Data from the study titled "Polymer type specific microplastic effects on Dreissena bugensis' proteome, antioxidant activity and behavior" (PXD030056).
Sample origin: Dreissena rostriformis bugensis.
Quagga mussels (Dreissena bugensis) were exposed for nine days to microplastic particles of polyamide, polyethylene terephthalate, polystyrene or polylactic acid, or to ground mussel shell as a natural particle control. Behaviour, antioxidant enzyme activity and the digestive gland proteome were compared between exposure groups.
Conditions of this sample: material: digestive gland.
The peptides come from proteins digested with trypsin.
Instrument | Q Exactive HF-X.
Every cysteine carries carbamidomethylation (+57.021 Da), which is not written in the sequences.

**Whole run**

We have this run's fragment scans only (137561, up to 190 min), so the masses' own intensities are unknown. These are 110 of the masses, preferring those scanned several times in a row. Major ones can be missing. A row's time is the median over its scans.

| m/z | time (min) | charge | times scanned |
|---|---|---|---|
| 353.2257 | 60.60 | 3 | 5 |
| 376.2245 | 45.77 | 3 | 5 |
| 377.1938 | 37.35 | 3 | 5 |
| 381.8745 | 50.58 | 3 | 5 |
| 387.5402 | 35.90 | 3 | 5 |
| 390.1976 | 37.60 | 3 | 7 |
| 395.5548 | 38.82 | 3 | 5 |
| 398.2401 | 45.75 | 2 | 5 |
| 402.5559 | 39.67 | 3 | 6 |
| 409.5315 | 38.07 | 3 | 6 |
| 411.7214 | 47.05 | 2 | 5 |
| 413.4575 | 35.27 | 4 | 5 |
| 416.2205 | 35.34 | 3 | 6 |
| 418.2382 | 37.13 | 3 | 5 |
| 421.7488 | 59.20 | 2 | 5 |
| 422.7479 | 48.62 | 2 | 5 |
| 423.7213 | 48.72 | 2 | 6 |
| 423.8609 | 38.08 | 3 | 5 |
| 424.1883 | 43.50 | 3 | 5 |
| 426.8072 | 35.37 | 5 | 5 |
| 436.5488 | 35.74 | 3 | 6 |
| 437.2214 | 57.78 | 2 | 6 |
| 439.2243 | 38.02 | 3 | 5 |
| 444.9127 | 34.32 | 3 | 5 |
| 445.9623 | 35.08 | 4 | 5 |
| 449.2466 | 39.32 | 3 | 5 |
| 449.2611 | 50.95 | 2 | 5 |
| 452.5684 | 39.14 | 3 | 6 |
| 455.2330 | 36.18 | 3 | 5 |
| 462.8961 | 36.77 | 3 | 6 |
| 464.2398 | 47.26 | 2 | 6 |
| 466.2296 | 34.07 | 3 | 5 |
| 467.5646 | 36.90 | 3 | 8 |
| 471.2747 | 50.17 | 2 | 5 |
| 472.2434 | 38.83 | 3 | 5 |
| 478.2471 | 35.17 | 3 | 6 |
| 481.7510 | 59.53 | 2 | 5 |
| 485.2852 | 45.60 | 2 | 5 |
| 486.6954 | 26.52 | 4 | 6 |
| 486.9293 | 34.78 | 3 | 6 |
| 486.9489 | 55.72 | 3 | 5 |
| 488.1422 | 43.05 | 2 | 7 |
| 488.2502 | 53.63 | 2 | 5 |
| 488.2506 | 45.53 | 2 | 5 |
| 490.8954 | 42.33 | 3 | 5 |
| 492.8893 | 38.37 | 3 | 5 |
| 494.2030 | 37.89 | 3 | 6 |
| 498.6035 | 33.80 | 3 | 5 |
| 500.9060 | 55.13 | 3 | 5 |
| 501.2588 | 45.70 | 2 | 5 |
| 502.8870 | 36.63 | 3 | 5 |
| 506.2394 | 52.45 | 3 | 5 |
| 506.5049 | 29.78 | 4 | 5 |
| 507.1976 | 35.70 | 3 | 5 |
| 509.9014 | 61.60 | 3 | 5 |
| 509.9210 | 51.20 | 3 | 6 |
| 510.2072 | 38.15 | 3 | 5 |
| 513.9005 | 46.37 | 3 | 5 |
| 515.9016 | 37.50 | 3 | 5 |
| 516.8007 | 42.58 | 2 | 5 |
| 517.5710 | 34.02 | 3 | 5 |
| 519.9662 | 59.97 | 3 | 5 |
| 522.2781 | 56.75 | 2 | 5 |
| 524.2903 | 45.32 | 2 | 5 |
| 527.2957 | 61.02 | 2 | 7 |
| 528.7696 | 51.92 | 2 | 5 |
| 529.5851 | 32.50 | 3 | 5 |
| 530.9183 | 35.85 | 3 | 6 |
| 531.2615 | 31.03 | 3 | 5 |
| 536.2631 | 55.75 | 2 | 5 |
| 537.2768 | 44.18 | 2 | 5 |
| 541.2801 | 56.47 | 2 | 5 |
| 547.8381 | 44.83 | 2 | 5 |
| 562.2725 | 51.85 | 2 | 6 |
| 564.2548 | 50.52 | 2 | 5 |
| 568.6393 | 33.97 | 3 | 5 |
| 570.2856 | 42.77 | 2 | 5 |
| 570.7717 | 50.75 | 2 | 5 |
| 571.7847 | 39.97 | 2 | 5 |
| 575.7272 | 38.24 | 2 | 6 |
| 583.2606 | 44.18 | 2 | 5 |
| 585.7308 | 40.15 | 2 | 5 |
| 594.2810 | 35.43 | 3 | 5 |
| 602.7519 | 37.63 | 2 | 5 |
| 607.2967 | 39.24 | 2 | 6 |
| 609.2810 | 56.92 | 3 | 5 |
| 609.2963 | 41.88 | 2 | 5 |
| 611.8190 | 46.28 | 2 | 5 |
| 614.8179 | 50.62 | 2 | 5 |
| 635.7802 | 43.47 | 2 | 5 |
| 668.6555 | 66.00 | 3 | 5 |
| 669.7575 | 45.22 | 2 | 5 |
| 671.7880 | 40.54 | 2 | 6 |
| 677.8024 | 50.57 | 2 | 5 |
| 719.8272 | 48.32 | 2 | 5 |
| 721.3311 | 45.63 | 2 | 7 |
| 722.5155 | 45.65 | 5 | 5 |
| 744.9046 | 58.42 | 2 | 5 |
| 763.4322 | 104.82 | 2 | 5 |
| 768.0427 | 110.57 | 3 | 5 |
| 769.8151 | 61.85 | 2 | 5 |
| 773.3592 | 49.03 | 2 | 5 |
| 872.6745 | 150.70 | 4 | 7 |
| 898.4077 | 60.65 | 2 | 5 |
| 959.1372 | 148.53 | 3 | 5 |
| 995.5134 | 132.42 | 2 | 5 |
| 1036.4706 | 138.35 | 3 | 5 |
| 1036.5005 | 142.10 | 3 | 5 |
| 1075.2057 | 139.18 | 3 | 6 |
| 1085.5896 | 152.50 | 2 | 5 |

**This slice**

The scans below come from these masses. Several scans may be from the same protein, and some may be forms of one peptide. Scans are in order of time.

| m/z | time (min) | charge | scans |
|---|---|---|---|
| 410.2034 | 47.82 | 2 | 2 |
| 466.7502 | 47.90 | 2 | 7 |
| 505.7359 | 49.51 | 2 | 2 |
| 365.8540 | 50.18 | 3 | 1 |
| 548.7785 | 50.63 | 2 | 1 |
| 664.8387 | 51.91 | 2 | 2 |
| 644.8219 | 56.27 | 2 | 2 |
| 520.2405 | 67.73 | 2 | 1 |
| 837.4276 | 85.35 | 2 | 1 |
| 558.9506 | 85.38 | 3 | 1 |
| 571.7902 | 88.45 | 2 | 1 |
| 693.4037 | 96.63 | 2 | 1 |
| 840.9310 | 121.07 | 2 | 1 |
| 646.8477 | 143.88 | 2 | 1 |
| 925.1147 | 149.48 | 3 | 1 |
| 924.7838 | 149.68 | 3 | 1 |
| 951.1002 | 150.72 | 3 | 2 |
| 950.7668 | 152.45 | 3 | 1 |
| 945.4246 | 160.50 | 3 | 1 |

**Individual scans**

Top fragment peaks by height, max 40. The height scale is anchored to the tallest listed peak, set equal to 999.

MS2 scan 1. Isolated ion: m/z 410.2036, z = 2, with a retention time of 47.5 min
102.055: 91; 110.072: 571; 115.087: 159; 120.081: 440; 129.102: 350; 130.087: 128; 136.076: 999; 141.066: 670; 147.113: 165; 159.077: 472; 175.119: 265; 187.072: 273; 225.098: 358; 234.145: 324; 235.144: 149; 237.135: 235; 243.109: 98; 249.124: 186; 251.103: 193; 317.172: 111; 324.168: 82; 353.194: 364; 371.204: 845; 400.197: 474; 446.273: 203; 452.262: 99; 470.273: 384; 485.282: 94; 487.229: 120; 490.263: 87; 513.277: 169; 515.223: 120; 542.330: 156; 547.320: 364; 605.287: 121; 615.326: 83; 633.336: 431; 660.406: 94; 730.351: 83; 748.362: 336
Putative peptide: ADYVHSK
P(correct): 0.99
From: Alpha-galactosidase (DPMN_115465, A0A9D4QSY0, Dreissena polymorpha)
Peak annotations: {"immonium H": 110.072, "y(1)-18": 129.102, "y(1)-17": 130.087, "immonium Y": 136.076, "y(1)": 147.113, "a(2)": 159.077, "b(2)": 187.072, "internal HS": 225.098, "y(2)": 234.145, "internal VH": 237.135, "y(5)(2+)": 317.172, "internal VHS": 324.168, "y(3)-18": 353.194, "y(3)": 371.204, "internal YVH": 400.197, "y(4)-18": 452.262, "y(4)": 470.273, "internal YVHS": 487.229, "internal DYVH": 515.223, "y(5)-18": 615.326, "y(5)": 633.336, "y(6)-18": 730.351, "y(6)": 748.362}

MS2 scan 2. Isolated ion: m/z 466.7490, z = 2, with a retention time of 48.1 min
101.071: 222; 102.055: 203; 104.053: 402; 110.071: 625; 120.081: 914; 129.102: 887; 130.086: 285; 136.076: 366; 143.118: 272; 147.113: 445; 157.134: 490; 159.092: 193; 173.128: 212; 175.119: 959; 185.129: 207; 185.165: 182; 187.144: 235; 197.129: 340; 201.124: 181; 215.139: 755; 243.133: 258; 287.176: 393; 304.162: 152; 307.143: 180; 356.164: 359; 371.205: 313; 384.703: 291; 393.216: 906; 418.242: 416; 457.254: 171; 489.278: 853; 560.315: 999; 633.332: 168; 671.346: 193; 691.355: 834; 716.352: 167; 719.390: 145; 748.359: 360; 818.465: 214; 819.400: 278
Relative to scan 1, this peptide measures about 113.09 Da heavier. Shared peaks include scan 1's y(1), y(3), y(5) and y(6).
Putative peptide: LADYVHSK
P(correct): 0.90
From: Alpha-galactosidase (DPMN_115465, A0A9D4QSY0, Dreissena polymorpha)
Peak annotations: {"immonium H": 110.071, "y(1)-18": 129.102, "y(1)-17": 130.086, "immonium Y": 136.076, "y(1)": 147.113, "a(2)": 157.134, "b(2)": 185.129, "y(3)": 371.205, "y(5)": 633.332, "y(6)": 748.359, "y(7)": 819.400}

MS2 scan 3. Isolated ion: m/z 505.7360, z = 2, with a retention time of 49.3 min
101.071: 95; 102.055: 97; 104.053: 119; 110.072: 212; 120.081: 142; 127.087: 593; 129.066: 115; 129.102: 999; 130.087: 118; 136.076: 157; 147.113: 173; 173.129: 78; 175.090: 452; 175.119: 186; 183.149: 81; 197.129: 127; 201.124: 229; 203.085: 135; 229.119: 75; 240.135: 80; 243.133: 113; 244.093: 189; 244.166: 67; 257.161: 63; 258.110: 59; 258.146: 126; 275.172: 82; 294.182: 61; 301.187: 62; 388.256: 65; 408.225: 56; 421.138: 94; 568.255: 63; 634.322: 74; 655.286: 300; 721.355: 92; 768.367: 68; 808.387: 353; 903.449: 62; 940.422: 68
Putative peptide: AMSSMDLQK
P(correct): 0.99
From: Chromatin-modifying protein 1a (DPMN_178117, A0A9D4EBF7, Dreissena polymorpha)
Peak annotations: {"immonium Q": 101.071, "immonium M": 104.053, "y(1)-18": 129.102, "y(1)-17": 130.087, "y(1)": 147.113, "a(2)": 175.090, "b(2)": 203.085, "y(2)-18": 257.161, "y(2)-17": 258.146, "y(2)": 275.172, "y(3)": 388.256, "internal SSMD": 421.138, "y(5)": 634.322, "y(6)": 721.355, "y(7)": 808.387}

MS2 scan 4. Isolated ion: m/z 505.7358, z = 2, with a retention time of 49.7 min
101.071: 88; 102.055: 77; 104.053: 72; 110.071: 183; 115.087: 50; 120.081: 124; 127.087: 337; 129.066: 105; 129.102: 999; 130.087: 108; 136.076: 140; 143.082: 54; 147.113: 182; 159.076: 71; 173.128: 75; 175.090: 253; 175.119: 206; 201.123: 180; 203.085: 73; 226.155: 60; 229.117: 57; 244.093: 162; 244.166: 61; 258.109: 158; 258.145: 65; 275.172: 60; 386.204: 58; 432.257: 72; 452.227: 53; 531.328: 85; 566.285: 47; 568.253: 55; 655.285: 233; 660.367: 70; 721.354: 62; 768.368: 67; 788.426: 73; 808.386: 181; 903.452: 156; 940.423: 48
Same precursor as scan 3 and at about the same time. Recurring here: that scan's b(2), y(1), y(2), y(6) and y(7).
Putative peptide: AMSSMDLQK
P(correct): 0.99
From: Chromatin-modifying protein 1a (DPMN_178117, A0A9D4EBF7, Dreissena polymorpha)
Peak annotations: {"immonium Q": 101.071, "immonium M": 104.053, "y(1)-18": 129.102, "y(1)-17": 130.087, "y(1)": 147.113, "a(2)": 175.090, "b(2)": 203.085, "y(2)-17": 258.145, "y(2)": 275.172, "y(6)": 721.354, "y(7)": 808.386}

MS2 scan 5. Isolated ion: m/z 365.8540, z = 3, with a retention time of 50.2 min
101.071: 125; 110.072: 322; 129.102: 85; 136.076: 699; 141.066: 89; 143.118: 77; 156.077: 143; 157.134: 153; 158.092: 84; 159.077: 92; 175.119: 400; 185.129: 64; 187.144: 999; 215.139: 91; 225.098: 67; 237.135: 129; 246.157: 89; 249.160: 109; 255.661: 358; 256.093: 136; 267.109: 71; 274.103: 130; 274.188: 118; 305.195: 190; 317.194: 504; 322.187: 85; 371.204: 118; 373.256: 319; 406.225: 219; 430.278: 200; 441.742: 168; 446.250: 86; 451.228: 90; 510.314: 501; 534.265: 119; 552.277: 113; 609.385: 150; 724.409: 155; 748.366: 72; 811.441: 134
Putative peptide: YLADYVHSK
P(correct): 0.60
Could also be: ASRMPTEFR selected as M+1 0.15
From: Alpha-galactosidase (DPMN_115465, A0A9D4QSY0, Dreissena polymorpha), if the peptide is right
Peak annotations under the best match: {"immonium H": 110.072, "y(1)-18": 129.102, "immonium Y": 136.076, "a(2)": 249.160, "y(3)": 371.204, "y(6)": 748.366}
Looks chimeric with: TLASDVHVVR, charge 3, m/z 366.21; its peaks: y(1) 175.119, b(2) 215.139, y(2) 274.188, y(3) 373.256, y(4) 510.314, y(5) 609.385, y(6) 724.409, y(7) 811.441

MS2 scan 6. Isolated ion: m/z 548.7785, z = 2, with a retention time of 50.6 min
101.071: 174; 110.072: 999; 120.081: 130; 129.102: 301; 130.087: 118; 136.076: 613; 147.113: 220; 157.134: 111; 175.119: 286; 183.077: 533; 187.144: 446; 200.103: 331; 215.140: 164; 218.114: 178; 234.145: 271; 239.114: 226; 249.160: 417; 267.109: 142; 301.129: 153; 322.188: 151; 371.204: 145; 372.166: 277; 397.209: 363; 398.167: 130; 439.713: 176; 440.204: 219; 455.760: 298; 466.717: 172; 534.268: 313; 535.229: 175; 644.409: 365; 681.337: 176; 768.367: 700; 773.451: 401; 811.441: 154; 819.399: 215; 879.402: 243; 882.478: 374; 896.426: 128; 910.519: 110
Putative peptide: YLADYVHSK selected as M+1
P(correct): 0.70
From: Alpha-galactosidase (DPMN_115465, A0A9D4QSY0, Dreissena polymorpha), if the peptide is right
Peak annotations: {"immonium H": 110.072, "y(1)-18": 129.102, "y(1)-17": 130.087, "immonium Y": 136.076, "y(1)": 147.113, "y(2)": 234.145, "a(2)": 249.160, "y(3)": 371.204, "y(7)": 819.399}

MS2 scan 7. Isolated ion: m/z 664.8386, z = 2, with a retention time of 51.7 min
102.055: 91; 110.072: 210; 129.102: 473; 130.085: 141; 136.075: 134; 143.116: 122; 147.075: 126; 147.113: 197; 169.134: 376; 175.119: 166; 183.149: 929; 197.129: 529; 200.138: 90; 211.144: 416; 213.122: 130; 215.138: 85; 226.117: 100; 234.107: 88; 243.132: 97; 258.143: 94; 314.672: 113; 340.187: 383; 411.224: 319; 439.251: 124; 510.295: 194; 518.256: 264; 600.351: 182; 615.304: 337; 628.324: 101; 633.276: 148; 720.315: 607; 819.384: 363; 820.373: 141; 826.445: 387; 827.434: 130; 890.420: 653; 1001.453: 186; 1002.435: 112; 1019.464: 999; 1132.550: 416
Putative peptide: KEQDGPLESTPK
P(correct): 0.30
From: Uncharacterized protein (DPMN_123723, A0A9D4GUT2, Dreissena polymorpha), if the peptide is right
Peak annotations: {"immonium E": 102.055, "y(1)-18": 129.102, "y(1)-17": 130.085, "y(1)": 147.113, "b(2)": 258.143}

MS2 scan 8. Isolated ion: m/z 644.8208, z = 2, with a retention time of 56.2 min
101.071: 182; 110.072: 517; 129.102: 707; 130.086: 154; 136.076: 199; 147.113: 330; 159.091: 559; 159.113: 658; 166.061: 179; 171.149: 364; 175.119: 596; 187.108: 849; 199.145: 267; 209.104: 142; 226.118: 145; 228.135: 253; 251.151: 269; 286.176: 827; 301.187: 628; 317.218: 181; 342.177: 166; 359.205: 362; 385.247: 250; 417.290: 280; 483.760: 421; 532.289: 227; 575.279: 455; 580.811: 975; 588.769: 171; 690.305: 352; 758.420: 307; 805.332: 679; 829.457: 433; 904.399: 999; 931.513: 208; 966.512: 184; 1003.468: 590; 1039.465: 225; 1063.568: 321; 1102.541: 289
Putative peptide: SVVVVDDST(fo)PSR
P(correct): 0.50
Could also be: SVVVVDDS(fo)TPSR 0.40
From: Ras-related protein Rab-21 (DPMN_040921, A0A9D4HVH8, Dreissena polymorpha)
Peak annotations under the best match: {"a(2)": 159.113, "internal VV-28": 171.149, "y(1)": 175.119, "b(2)": 187.108, "internal VV": 199.145, "b(3)": 286.176, "y(3)-17": 342.177, "y(3)": 359.205, "b(4)": 385.247, "y(5)": 575.279, "y(6)": 690.305, "y(7)": 805.332, "y(8)": 904.399, "y(9)": 1003.468, "y(10)": 1102.541}

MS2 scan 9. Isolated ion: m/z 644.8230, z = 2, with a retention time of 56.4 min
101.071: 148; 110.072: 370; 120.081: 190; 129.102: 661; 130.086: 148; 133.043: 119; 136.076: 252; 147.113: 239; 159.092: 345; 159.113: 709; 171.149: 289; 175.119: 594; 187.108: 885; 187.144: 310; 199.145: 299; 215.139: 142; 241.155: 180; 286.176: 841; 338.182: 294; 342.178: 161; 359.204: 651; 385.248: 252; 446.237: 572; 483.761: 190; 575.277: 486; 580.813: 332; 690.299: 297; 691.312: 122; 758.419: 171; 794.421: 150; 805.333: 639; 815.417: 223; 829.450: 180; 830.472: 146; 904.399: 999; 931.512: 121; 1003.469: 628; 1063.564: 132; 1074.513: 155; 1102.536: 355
Putative peptide: SVVVVDDST(fo)PSR
P(correct): 0.50
Could also be: SVVVVDDS(fo)TPSR 0.40
From: Ras-related protein Rab-21 (DPMN_040921, A0A9D4HVH8, Dreissena polymorpha)
Peak annotations under the best match: {"a(2)": 159.113, "internal VV-28": 171.149, "y(1)": 175.119, "b(2)": 187.108, "internal VV": 199.145, "b(3)": 286.176, "y(3)-17": 342.178, "y(3)": 359.204, "b(4)": 385.248, "y(5)": 575.277, "y(6)": 690.299, "y(7)": 805.333, "y(8)": 904.399, "y(9)": 1003.469, "y(10)": 1102.536}

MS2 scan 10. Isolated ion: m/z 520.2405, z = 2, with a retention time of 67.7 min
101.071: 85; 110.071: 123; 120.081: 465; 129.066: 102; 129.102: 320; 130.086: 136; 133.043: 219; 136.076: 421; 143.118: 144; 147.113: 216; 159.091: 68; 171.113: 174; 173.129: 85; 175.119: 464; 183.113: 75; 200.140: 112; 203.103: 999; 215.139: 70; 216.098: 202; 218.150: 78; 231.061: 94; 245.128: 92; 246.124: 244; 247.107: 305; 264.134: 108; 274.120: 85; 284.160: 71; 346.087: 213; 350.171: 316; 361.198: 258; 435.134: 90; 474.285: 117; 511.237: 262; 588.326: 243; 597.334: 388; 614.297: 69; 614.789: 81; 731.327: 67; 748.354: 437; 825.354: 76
Putative peptide: QYCNIWR
P(correct): 0.99
From: Alpha-galactosidase (DPMN_115465, A0A9D4QSY0, Dreissena polymorpha)
Peak annotations: {"a(1)": 101.071, "immonium C(cam)": 133.043, "immonium Y": 136.076, "immonium W": 159.091, "y(1)": 175.119, "a(2)": 264.134, "b(2)-18": 274.120, "y(2)": 361.198, "b(3)-17": 435.134, "y(3)": 474.285, "prec-18(2+)": 511.237, "y(4)": 588.326, "y(5)-17": 731.327, "y(5)": 748.354}

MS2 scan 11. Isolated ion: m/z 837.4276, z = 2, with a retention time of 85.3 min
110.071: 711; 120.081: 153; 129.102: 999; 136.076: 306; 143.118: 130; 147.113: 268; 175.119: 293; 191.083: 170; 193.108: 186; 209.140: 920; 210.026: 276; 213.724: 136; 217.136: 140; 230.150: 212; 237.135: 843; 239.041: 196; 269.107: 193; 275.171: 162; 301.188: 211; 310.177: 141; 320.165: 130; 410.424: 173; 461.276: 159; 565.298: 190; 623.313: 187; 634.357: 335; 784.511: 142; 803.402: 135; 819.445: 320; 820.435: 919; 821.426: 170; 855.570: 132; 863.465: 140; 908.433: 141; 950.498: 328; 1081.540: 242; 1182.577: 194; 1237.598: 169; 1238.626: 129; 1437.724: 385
Putative peptide: HVTVAEAEAYAASVGAK
P(correct): 0.90
From: Ras-related protein Rab-21 (DPMN_040921, A0A9D4HVH8, Dreissena polymorpha)
Peak annotations: {"immonium H": 110.071, "y(1)-18": 129.102, "immonium Y": 136.076, "y(1)": 147.113, "a(2)": 209.140, "b(2)": 237.135, "y(3)": 275.171, "y(5)": 461.276, "y(9)-18": 819.445, "y(13)": 1237.598, "y(15)": 1437.724}

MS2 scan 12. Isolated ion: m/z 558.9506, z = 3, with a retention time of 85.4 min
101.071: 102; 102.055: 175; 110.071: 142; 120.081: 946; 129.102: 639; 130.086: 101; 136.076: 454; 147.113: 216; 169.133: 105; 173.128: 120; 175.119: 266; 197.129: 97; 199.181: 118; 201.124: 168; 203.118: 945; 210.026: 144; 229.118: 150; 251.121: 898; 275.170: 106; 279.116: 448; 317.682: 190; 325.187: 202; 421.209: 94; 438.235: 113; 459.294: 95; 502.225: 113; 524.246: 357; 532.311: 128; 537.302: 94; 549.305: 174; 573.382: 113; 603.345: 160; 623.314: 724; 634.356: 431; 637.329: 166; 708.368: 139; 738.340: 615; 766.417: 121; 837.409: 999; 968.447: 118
Putative peptide: HVTVAEAEAYAASVGAK selected as M+1
P(correct): 0.90
From: Ras-related protein Rab-21 (DPMN_040921, A0A9D4HVH8, Dreissena polymorpha)
Peak annotations: {"immonium E": 102.055, "immonium H": 110.071, "y(1)-18": 129.102, "y(1)-17": 130.086, "immonium Y": 136.076, "y(1)": 147.113, "y(2)-17": 201.124, "y(3)": 275.170, "y(6)": 532.311, "y(7)": 603.345, "b(6)": 637.329, "b(7)": 708.368, "y(8)": 766.417, "b(8)": 837.409}

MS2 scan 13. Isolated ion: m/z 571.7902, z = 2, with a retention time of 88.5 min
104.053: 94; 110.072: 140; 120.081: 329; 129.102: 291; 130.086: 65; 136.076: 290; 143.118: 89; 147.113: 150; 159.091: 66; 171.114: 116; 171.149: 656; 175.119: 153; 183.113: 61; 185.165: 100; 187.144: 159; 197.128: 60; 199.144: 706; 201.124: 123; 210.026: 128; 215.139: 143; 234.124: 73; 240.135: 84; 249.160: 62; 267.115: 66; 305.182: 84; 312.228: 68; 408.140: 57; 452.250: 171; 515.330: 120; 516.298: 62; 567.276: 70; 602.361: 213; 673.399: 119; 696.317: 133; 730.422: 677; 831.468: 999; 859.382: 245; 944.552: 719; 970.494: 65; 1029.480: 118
Putative peptide: LGIYEDFGTK
P(correct): 0.99
From: Alpha-galactosidase (DPMN_115465, A0A9D4QSY0, Dreissena polymorpha)
Peak annotations: {"immonium F": 120.081, "y(1)-18": 129.102, "y(1)-17": 130.086, "immonium Y": 136.076, "a(2)": 143.118, "y(1)": 147.113, "b(2)": 171.114, "y(3)": 305.182, "internal YED": 408.140, "y(4)": 452.250, "y(5)": 567.276, "y(6)": 696.317, "y(7)": 859.382, "y(9)": 1029.480}

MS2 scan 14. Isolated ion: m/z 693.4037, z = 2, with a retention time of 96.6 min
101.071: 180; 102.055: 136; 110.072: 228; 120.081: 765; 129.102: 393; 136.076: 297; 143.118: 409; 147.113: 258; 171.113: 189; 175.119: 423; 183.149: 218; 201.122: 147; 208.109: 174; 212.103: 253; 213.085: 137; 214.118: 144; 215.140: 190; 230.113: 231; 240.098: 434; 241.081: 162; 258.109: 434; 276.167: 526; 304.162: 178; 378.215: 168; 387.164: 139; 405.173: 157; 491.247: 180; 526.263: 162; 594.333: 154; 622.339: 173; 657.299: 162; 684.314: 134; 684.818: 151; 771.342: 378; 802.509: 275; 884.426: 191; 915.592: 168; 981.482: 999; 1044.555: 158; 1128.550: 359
Putative peptide: VGGEQLTSIQLIK
P(correct): 0.90
From: Uncharacterized protein (DPMN_001822, A0A9D4MHZ2, Dreissena polymorpha)
Peak annotations: {"immonium Q": 101.071, "immonium E": 102.055, "a(2)": 129.102, "y(1)": 147.113, "b(3)": 214.118, "y(7)": 802.509, "y(8)": 915.592}
Looks chimeric with: QEFPLNMYTSR, charge 2, m/z 693.33; its peaks: y(1) 175.119, b(2) 258.109, y(4) 526.263, y(5) 657.299, y(6) 771.342, y(7) 884.426, y(8) 981.482, y(9) 1128.550

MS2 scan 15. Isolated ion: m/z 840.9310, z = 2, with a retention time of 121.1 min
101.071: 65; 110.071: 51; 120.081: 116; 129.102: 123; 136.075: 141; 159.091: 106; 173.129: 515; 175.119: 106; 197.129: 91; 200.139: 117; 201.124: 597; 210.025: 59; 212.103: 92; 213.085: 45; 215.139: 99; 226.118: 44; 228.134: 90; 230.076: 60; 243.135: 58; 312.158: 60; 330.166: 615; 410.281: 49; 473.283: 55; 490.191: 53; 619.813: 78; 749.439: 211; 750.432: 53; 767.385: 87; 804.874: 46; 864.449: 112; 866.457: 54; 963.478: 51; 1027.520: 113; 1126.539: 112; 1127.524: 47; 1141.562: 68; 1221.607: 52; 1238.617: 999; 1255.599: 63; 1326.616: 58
Putative peptide: TVEIPNYDYILNAR
P(correct): 0.99
From: uridine/cytidine kinase (DPMN_154481, A0A9D4J9Y5, Dreissena polymorpha)
Peak annotations: {"immonium Y": 136.075, "a(2)": 173.129, "y(1)": 175.119, "internal LN-28": 200.139, "b(2)": 201.124, "internal PN": 212.103, "internal EI-28": 215.139, "internal LN": 228.134, "internal EI": 243.135, "b(3)-18": 312.158, "b(3)": 330.166, "y(4)": 473.283, "internal PNYD": 490.191, "y(10)(2+)": 619.813, "y(7)": 864.449, "y(8)": 1027.520, "y(9)": 1141.562, "y(10)": 1238.617}

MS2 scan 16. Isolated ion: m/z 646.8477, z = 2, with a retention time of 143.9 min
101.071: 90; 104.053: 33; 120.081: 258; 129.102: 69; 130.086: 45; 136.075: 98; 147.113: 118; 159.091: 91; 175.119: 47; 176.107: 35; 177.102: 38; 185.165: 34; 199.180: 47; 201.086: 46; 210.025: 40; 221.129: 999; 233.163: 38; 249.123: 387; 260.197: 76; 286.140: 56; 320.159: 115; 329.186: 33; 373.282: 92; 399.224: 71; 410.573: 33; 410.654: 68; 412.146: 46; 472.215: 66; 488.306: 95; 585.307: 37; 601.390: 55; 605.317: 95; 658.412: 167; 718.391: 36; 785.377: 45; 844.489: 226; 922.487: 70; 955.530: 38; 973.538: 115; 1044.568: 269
Putative peptide: TFAEWGIDLLK
P(correct): 0.99
From: Alpha-galactosidase (DPMN_115465, A0A9D4QSY0, Dreissena polymorpha)
Peak annotations: {"immonium F": 120.081, "y(1)-18": 129.102, "y(1)-17": 130.086, "y(1)": 147.113, "immonium W": 159.091, "internal AE": 201.086, "a(2)": 221.129, "b(2)": 249.123, "y(2)": 260.197, "internal GID": 286.140, "b(3)": 320.159, "y(3)": 373.282, "internal GIDL": 399.224, "internal WGID": 472.215, "y(4)": 488.306, "y(5)": 601.390, "y(6)": 658.412, "y(7)": 844.489, "y(8)-18": 955.530, "y(8)": 973.538, "y(9)": 1044.568}

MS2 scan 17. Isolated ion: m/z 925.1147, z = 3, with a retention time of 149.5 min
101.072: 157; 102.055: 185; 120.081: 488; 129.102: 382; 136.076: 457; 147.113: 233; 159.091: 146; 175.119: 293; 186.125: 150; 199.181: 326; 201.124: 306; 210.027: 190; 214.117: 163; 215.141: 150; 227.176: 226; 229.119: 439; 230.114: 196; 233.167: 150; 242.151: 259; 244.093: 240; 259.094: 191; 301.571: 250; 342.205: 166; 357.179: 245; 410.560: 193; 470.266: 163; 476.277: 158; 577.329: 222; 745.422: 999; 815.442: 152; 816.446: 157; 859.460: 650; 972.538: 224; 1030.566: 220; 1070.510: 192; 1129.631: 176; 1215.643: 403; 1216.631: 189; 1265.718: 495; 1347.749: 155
Putative peptide: EVAEENGLEVMDQLNELNPATSTLR selected as M+1
P(correct): 0.65
Could also be: EVAEEN(deam)GLEVMDQLNELNPATSTLR 0.20
From: Chromatin-modifying protein 1a (DPMN_178117, A0A9D4EBF7, Dreissena polymorpha)
Peak annotations under the best match: {"immonium Q": 101.072, "a(1)": 102.055, "y(1)": 175.119, "y(3)-18(2+)": 186.125, "a(2)": 201.124, "b(2)": 229.119, "internal LEV": 342.205, "internal DQL": 357.179, "y(4)": 476.277, "y(5)": 577.329, "y(7)": 745.422, "y(8)": 859.460, "y(9)": 972.538, "b(10)": 1070.510, "y(11)": 1215.643}

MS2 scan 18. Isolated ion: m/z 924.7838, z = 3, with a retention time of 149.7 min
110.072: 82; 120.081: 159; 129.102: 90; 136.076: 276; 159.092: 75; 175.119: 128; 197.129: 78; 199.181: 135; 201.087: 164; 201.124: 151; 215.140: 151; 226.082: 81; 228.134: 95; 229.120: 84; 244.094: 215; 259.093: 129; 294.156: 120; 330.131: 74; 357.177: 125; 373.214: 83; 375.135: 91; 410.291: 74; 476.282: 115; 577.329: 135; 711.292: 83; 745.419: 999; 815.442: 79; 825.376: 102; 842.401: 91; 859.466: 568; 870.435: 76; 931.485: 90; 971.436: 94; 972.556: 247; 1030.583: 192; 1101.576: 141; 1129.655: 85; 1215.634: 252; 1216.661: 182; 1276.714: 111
Putative peptide: EVAEENGLEVMDQLNELNPATSTLR
P(correct): 0.90
From: Chromatin-modifying protein 1a (DPMN_178117, A0A9D4EBF7, Dreissena polymorpha)
Peak annotations: {"y(1)": 175.119, "internal TL-18": 197.129, "internal AE": 201.087, "a(2)": 201.124, "internal TL": 215.140, "internal EN-18": 226.082, "internal LN": 228.134, "b(2)": 229.120, "internal EN": 244.094, "internal EE": 259.093, "internal AEE": 330.131, "internal DQL": 357.177, "y(7)(2+)": 373.214, "internal MDQ": 375.135, "y(4)": 476.282, "y(5)": 577.329, "b(7)-18": 711.292, "y(7)": 745.419, "b(8)-17": 825.376, "b(8)": 842.401, "y(8)": 859.466, "b(9)": 971.436, "y(9)": 972.556, "y(10)": 1101.576, "y(11)": 1215.634}

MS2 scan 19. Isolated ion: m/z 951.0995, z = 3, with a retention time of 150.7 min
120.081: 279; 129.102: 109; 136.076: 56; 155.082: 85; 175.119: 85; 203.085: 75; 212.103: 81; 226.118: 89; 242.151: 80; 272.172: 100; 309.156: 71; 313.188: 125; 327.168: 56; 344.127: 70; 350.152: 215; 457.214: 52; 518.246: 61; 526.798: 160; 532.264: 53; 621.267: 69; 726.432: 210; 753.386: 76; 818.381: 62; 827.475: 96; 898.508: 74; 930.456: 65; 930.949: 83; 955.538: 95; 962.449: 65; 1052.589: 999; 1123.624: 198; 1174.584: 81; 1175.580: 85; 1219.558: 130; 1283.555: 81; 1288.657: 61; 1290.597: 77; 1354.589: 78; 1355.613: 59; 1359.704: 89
Putative peptide: FTGPGGFFDPDMILAGGFGM(ox)SHYQQR selected as M+2
P(correct): 0.60
From: Alpha-galactosidase (DPMN_115465, A0A9D4QSY0, Dreissena polymorpha), if the peptide is right
Peak annotations: {"immonium F": 120.081, "immonium Y": 136.076, "y(1)": 175.119, "y(6)": 818.381, "y(17)(2+)": 962.449, "y(11)-64": 1219.558, "y(11)": 1283.555, "y(12)-64": 1290.597, "y(12)": 1354.589}

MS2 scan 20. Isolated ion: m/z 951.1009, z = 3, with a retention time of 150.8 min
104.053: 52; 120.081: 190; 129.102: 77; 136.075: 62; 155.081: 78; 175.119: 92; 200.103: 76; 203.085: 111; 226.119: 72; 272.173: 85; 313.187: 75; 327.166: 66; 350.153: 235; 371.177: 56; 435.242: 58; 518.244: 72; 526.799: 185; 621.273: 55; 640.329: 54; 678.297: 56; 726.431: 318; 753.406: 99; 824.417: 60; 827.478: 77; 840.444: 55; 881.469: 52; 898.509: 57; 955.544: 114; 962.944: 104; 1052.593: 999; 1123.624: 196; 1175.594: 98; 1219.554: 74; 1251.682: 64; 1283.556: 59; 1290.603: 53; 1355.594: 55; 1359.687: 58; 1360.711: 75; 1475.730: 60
Putative peptide: FTGPGGFFDPDMILAGGFGM(ox)SHYQQR selected as M+2
P(correct): 0.30
Could also be: FTGPGGFFDPDMILAGGFGM(ox)SHYQQ(deam)R selected as M+1 0.05
From: Alpha-galactosidase (DPMN_115465, A0A9D4QSY0, Dreissena polymorpha), if the peptide is right
Peak annotations under the best match: {"immonium M": 104.053, "immonium F": 120.081, "immonium Y": 136.075, "y(1)": 175.119, "y(11)-64": 1219.554, "y(11)": 1283.556, "y(12)-64": 1290.603}

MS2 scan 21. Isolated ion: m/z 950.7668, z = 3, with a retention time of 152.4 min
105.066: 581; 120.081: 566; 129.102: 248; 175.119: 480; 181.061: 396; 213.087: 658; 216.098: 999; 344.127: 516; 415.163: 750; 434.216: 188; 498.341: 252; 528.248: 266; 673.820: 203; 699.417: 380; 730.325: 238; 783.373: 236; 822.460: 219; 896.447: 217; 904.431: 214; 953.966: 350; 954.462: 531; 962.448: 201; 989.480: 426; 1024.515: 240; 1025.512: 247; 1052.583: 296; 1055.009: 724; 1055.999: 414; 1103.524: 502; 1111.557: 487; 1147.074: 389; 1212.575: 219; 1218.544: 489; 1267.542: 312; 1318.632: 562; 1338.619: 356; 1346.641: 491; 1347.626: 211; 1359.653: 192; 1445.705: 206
Putative peptide: FTGPGGFFDPDM(ox)ILAGGFGMSHYQQR selected as M+1
P(correct): 0.30
Could also be: FTGP(ox)GGFFDPDMILAGGFGMSHYQQR selected as M+1 0.25
From: Alpha-galactosidase (DPMN_115465, A0A9D4QSY0, Dreissena polymorpha), if the peptide is right
Peak annotations under the best match: {"immonium F": 120.081, "y(1)": 175.119, "y(17)(2+)": 962.448, "y(11)": 1267.542, "y(12)": 1338.619}

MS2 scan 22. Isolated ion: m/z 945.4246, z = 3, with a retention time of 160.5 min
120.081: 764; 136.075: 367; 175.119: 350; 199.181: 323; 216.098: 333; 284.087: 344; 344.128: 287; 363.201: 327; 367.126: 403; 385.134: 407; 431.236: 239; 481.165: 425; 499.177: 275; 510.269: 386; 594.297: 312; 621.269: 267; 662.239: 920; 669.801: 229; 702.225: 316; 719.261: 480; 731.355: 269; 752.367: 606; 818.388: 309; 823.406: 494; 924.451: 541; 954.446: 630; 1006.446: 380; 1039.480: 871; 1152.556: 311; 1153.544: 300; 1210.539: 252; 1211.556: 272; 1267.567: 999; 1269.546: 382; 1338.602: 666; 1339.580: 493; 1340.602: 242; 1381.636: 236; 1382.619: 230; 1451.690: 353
Putative peptide: FTGPGGFFDPDMILAGGFGMSHYQQR selected as M+1
P(correct): 0.90
From: Alpha-galactosidase (DPMN_115465, A0A9D4QSY0, Dreissena polymorpha)
Peak annotations: {"immonium F": 120.081, "immonium Y": 136.075, "y(1)": 175.119, "internal PDM": 344.128, "y(3)": 431.236, "y(4)": 594.297, "internal PGGFFD": 621.269, "y(12)(2+)": 669.801, "y(5)": 731.355, "y(6)": 818.388, "y(17)(2+)": 954.446, "y(8)": 1006.446, "y(9)": 1153.544, "y(10)": 1210.539, "y(11)": 1267.567, "b(12)": 1269.546, "y(12)": 1338.602, "b(13)": 1382.619, "y(13)": 1451.690}

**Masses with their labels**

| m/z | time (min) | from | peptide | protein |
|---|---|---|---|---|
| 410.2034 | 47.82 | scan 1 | ADYVHSK | Alpha-galactosidase (A0A9D4QSY0) |
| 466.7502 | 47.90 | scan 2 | LADYVHSK | Alpha-galactosidase (A0A9D4QSY0) |
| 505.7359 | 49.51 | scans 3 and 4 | AMSSMDLQK | Chromatin-modifying protein 1a (A0A9D4EBF7) |
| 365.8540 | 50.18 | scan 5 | YLADYVHSK (uncertain) | Alpha-galactosidase (A0A9D4QSY0), if the peptide is right |
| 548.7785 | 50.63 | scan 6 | YLADYVHSK selected as M+1 (uncertain) | Alpha-galactosidase (A0A9D4QSY0), if the peptide is right |
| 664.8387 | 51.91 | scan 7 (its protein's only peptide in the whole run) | KEQDGPLESTPK (only a guess) | Uncharacterized protein (A0A9D4GUT2), if the peptide is right (rests on one peptide) |
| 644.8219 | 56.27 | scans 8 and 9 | SVVVVDDST(fo)PSR (site uncertain) | Ras-related protein Rab-21 (A0A9D4HVH8) |
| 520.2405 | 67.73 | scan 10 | QYCNIWR | Alpha-galactosidase (A0A9D4QSY0) |
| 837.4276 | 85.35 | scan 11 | HVTVAEAEAYAASVGAK | Ras-related protein Rab-21 (A0A9D4HVH8) |
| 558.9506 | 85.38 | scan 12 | HVTVAEAEAYAASVGAK selected as M+1 | Ras-related protein Rab-21 (A0A9D4HVH8) |
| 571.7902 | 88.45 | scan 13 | LGIYEDFGTK | Alpha-galactosidase (A0A9D4QSY0) |
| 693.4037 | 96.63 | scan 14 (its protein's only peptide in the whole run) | VGGEQLTSIQLIK | Uncharacterized protein (A0A9D4MHZ2) (rests on one peptide) |
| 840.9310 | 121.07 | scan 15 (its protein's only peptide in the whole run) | TVEIPNYDYILNAR | uridine/cytidine kinase (A0A9D4J9Y5) (rests on one peptide) |
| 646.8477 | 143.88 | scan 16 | TFAEWGIDLLK | Alpha-galactosidase (A0A9D4QSY0) |
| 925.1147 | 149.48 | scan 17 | EVAEENGLEVMDQLNELNPATSTLR selected as M+1 (uncertain) | Chromatin-modifying protein 1a (A0A9D4EBF7) |
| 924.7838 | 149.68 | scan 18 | EVAEENGLEVMDQLNELNPATSTLR | Chromatin-modifying protein 1a (A0A9D4EBF7) |
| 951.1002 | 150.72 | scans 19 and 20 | FTGPGGFFDPDMILAGGFGM(ox)SHYQQR selected as M+2 (uncertain) | Alpha-galactosidase (A0A9D4QSY0), if the peptide is right |
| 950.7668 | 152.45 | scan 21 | FTGPGGFFDPDM(ox)ILAGGFGMSHYQQR selected as M+1 (only a guess) | Alpha-galactosidase (A0A9D4QSY0), if the peptide is right |
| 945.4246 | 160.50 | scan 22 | FTGPGGFFDPDMILAGGFGMSHYQQR selected as M+1 | Alpha-galactosidase (A0A9D4QSY0) |

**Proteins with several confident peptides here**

- Scans 1, 2, 10, 13, 16 and 22: 6 peptides of Alpha-galactosidase (DPMN_115465, A0A9D4QSY0, Dreissena polymorpha). These scans cover residues 112-119, 123-132, 150-160, 213-219 and 248-273 of its 411 residues. Scans 5, 6, 19, 20 and 21 may belong here too.
- Scans 3, 4, 17 and 18: 2 peptides of Chromatin-modifying protein 1a (DPMN_178117, A0A9D4EBF7, Dreissena polymorpha). These scans cover residues 99-107 and 152-176 of its 196 residues.
- Scans 8, 9, 11 and 12: 2 peptides of Ras-related protein Rab-21 (DPMN_040921, A0A9D4HVH8, Dreissena polymorpha). These scans cover residues 132-148 and 192-203 of its 217 residues.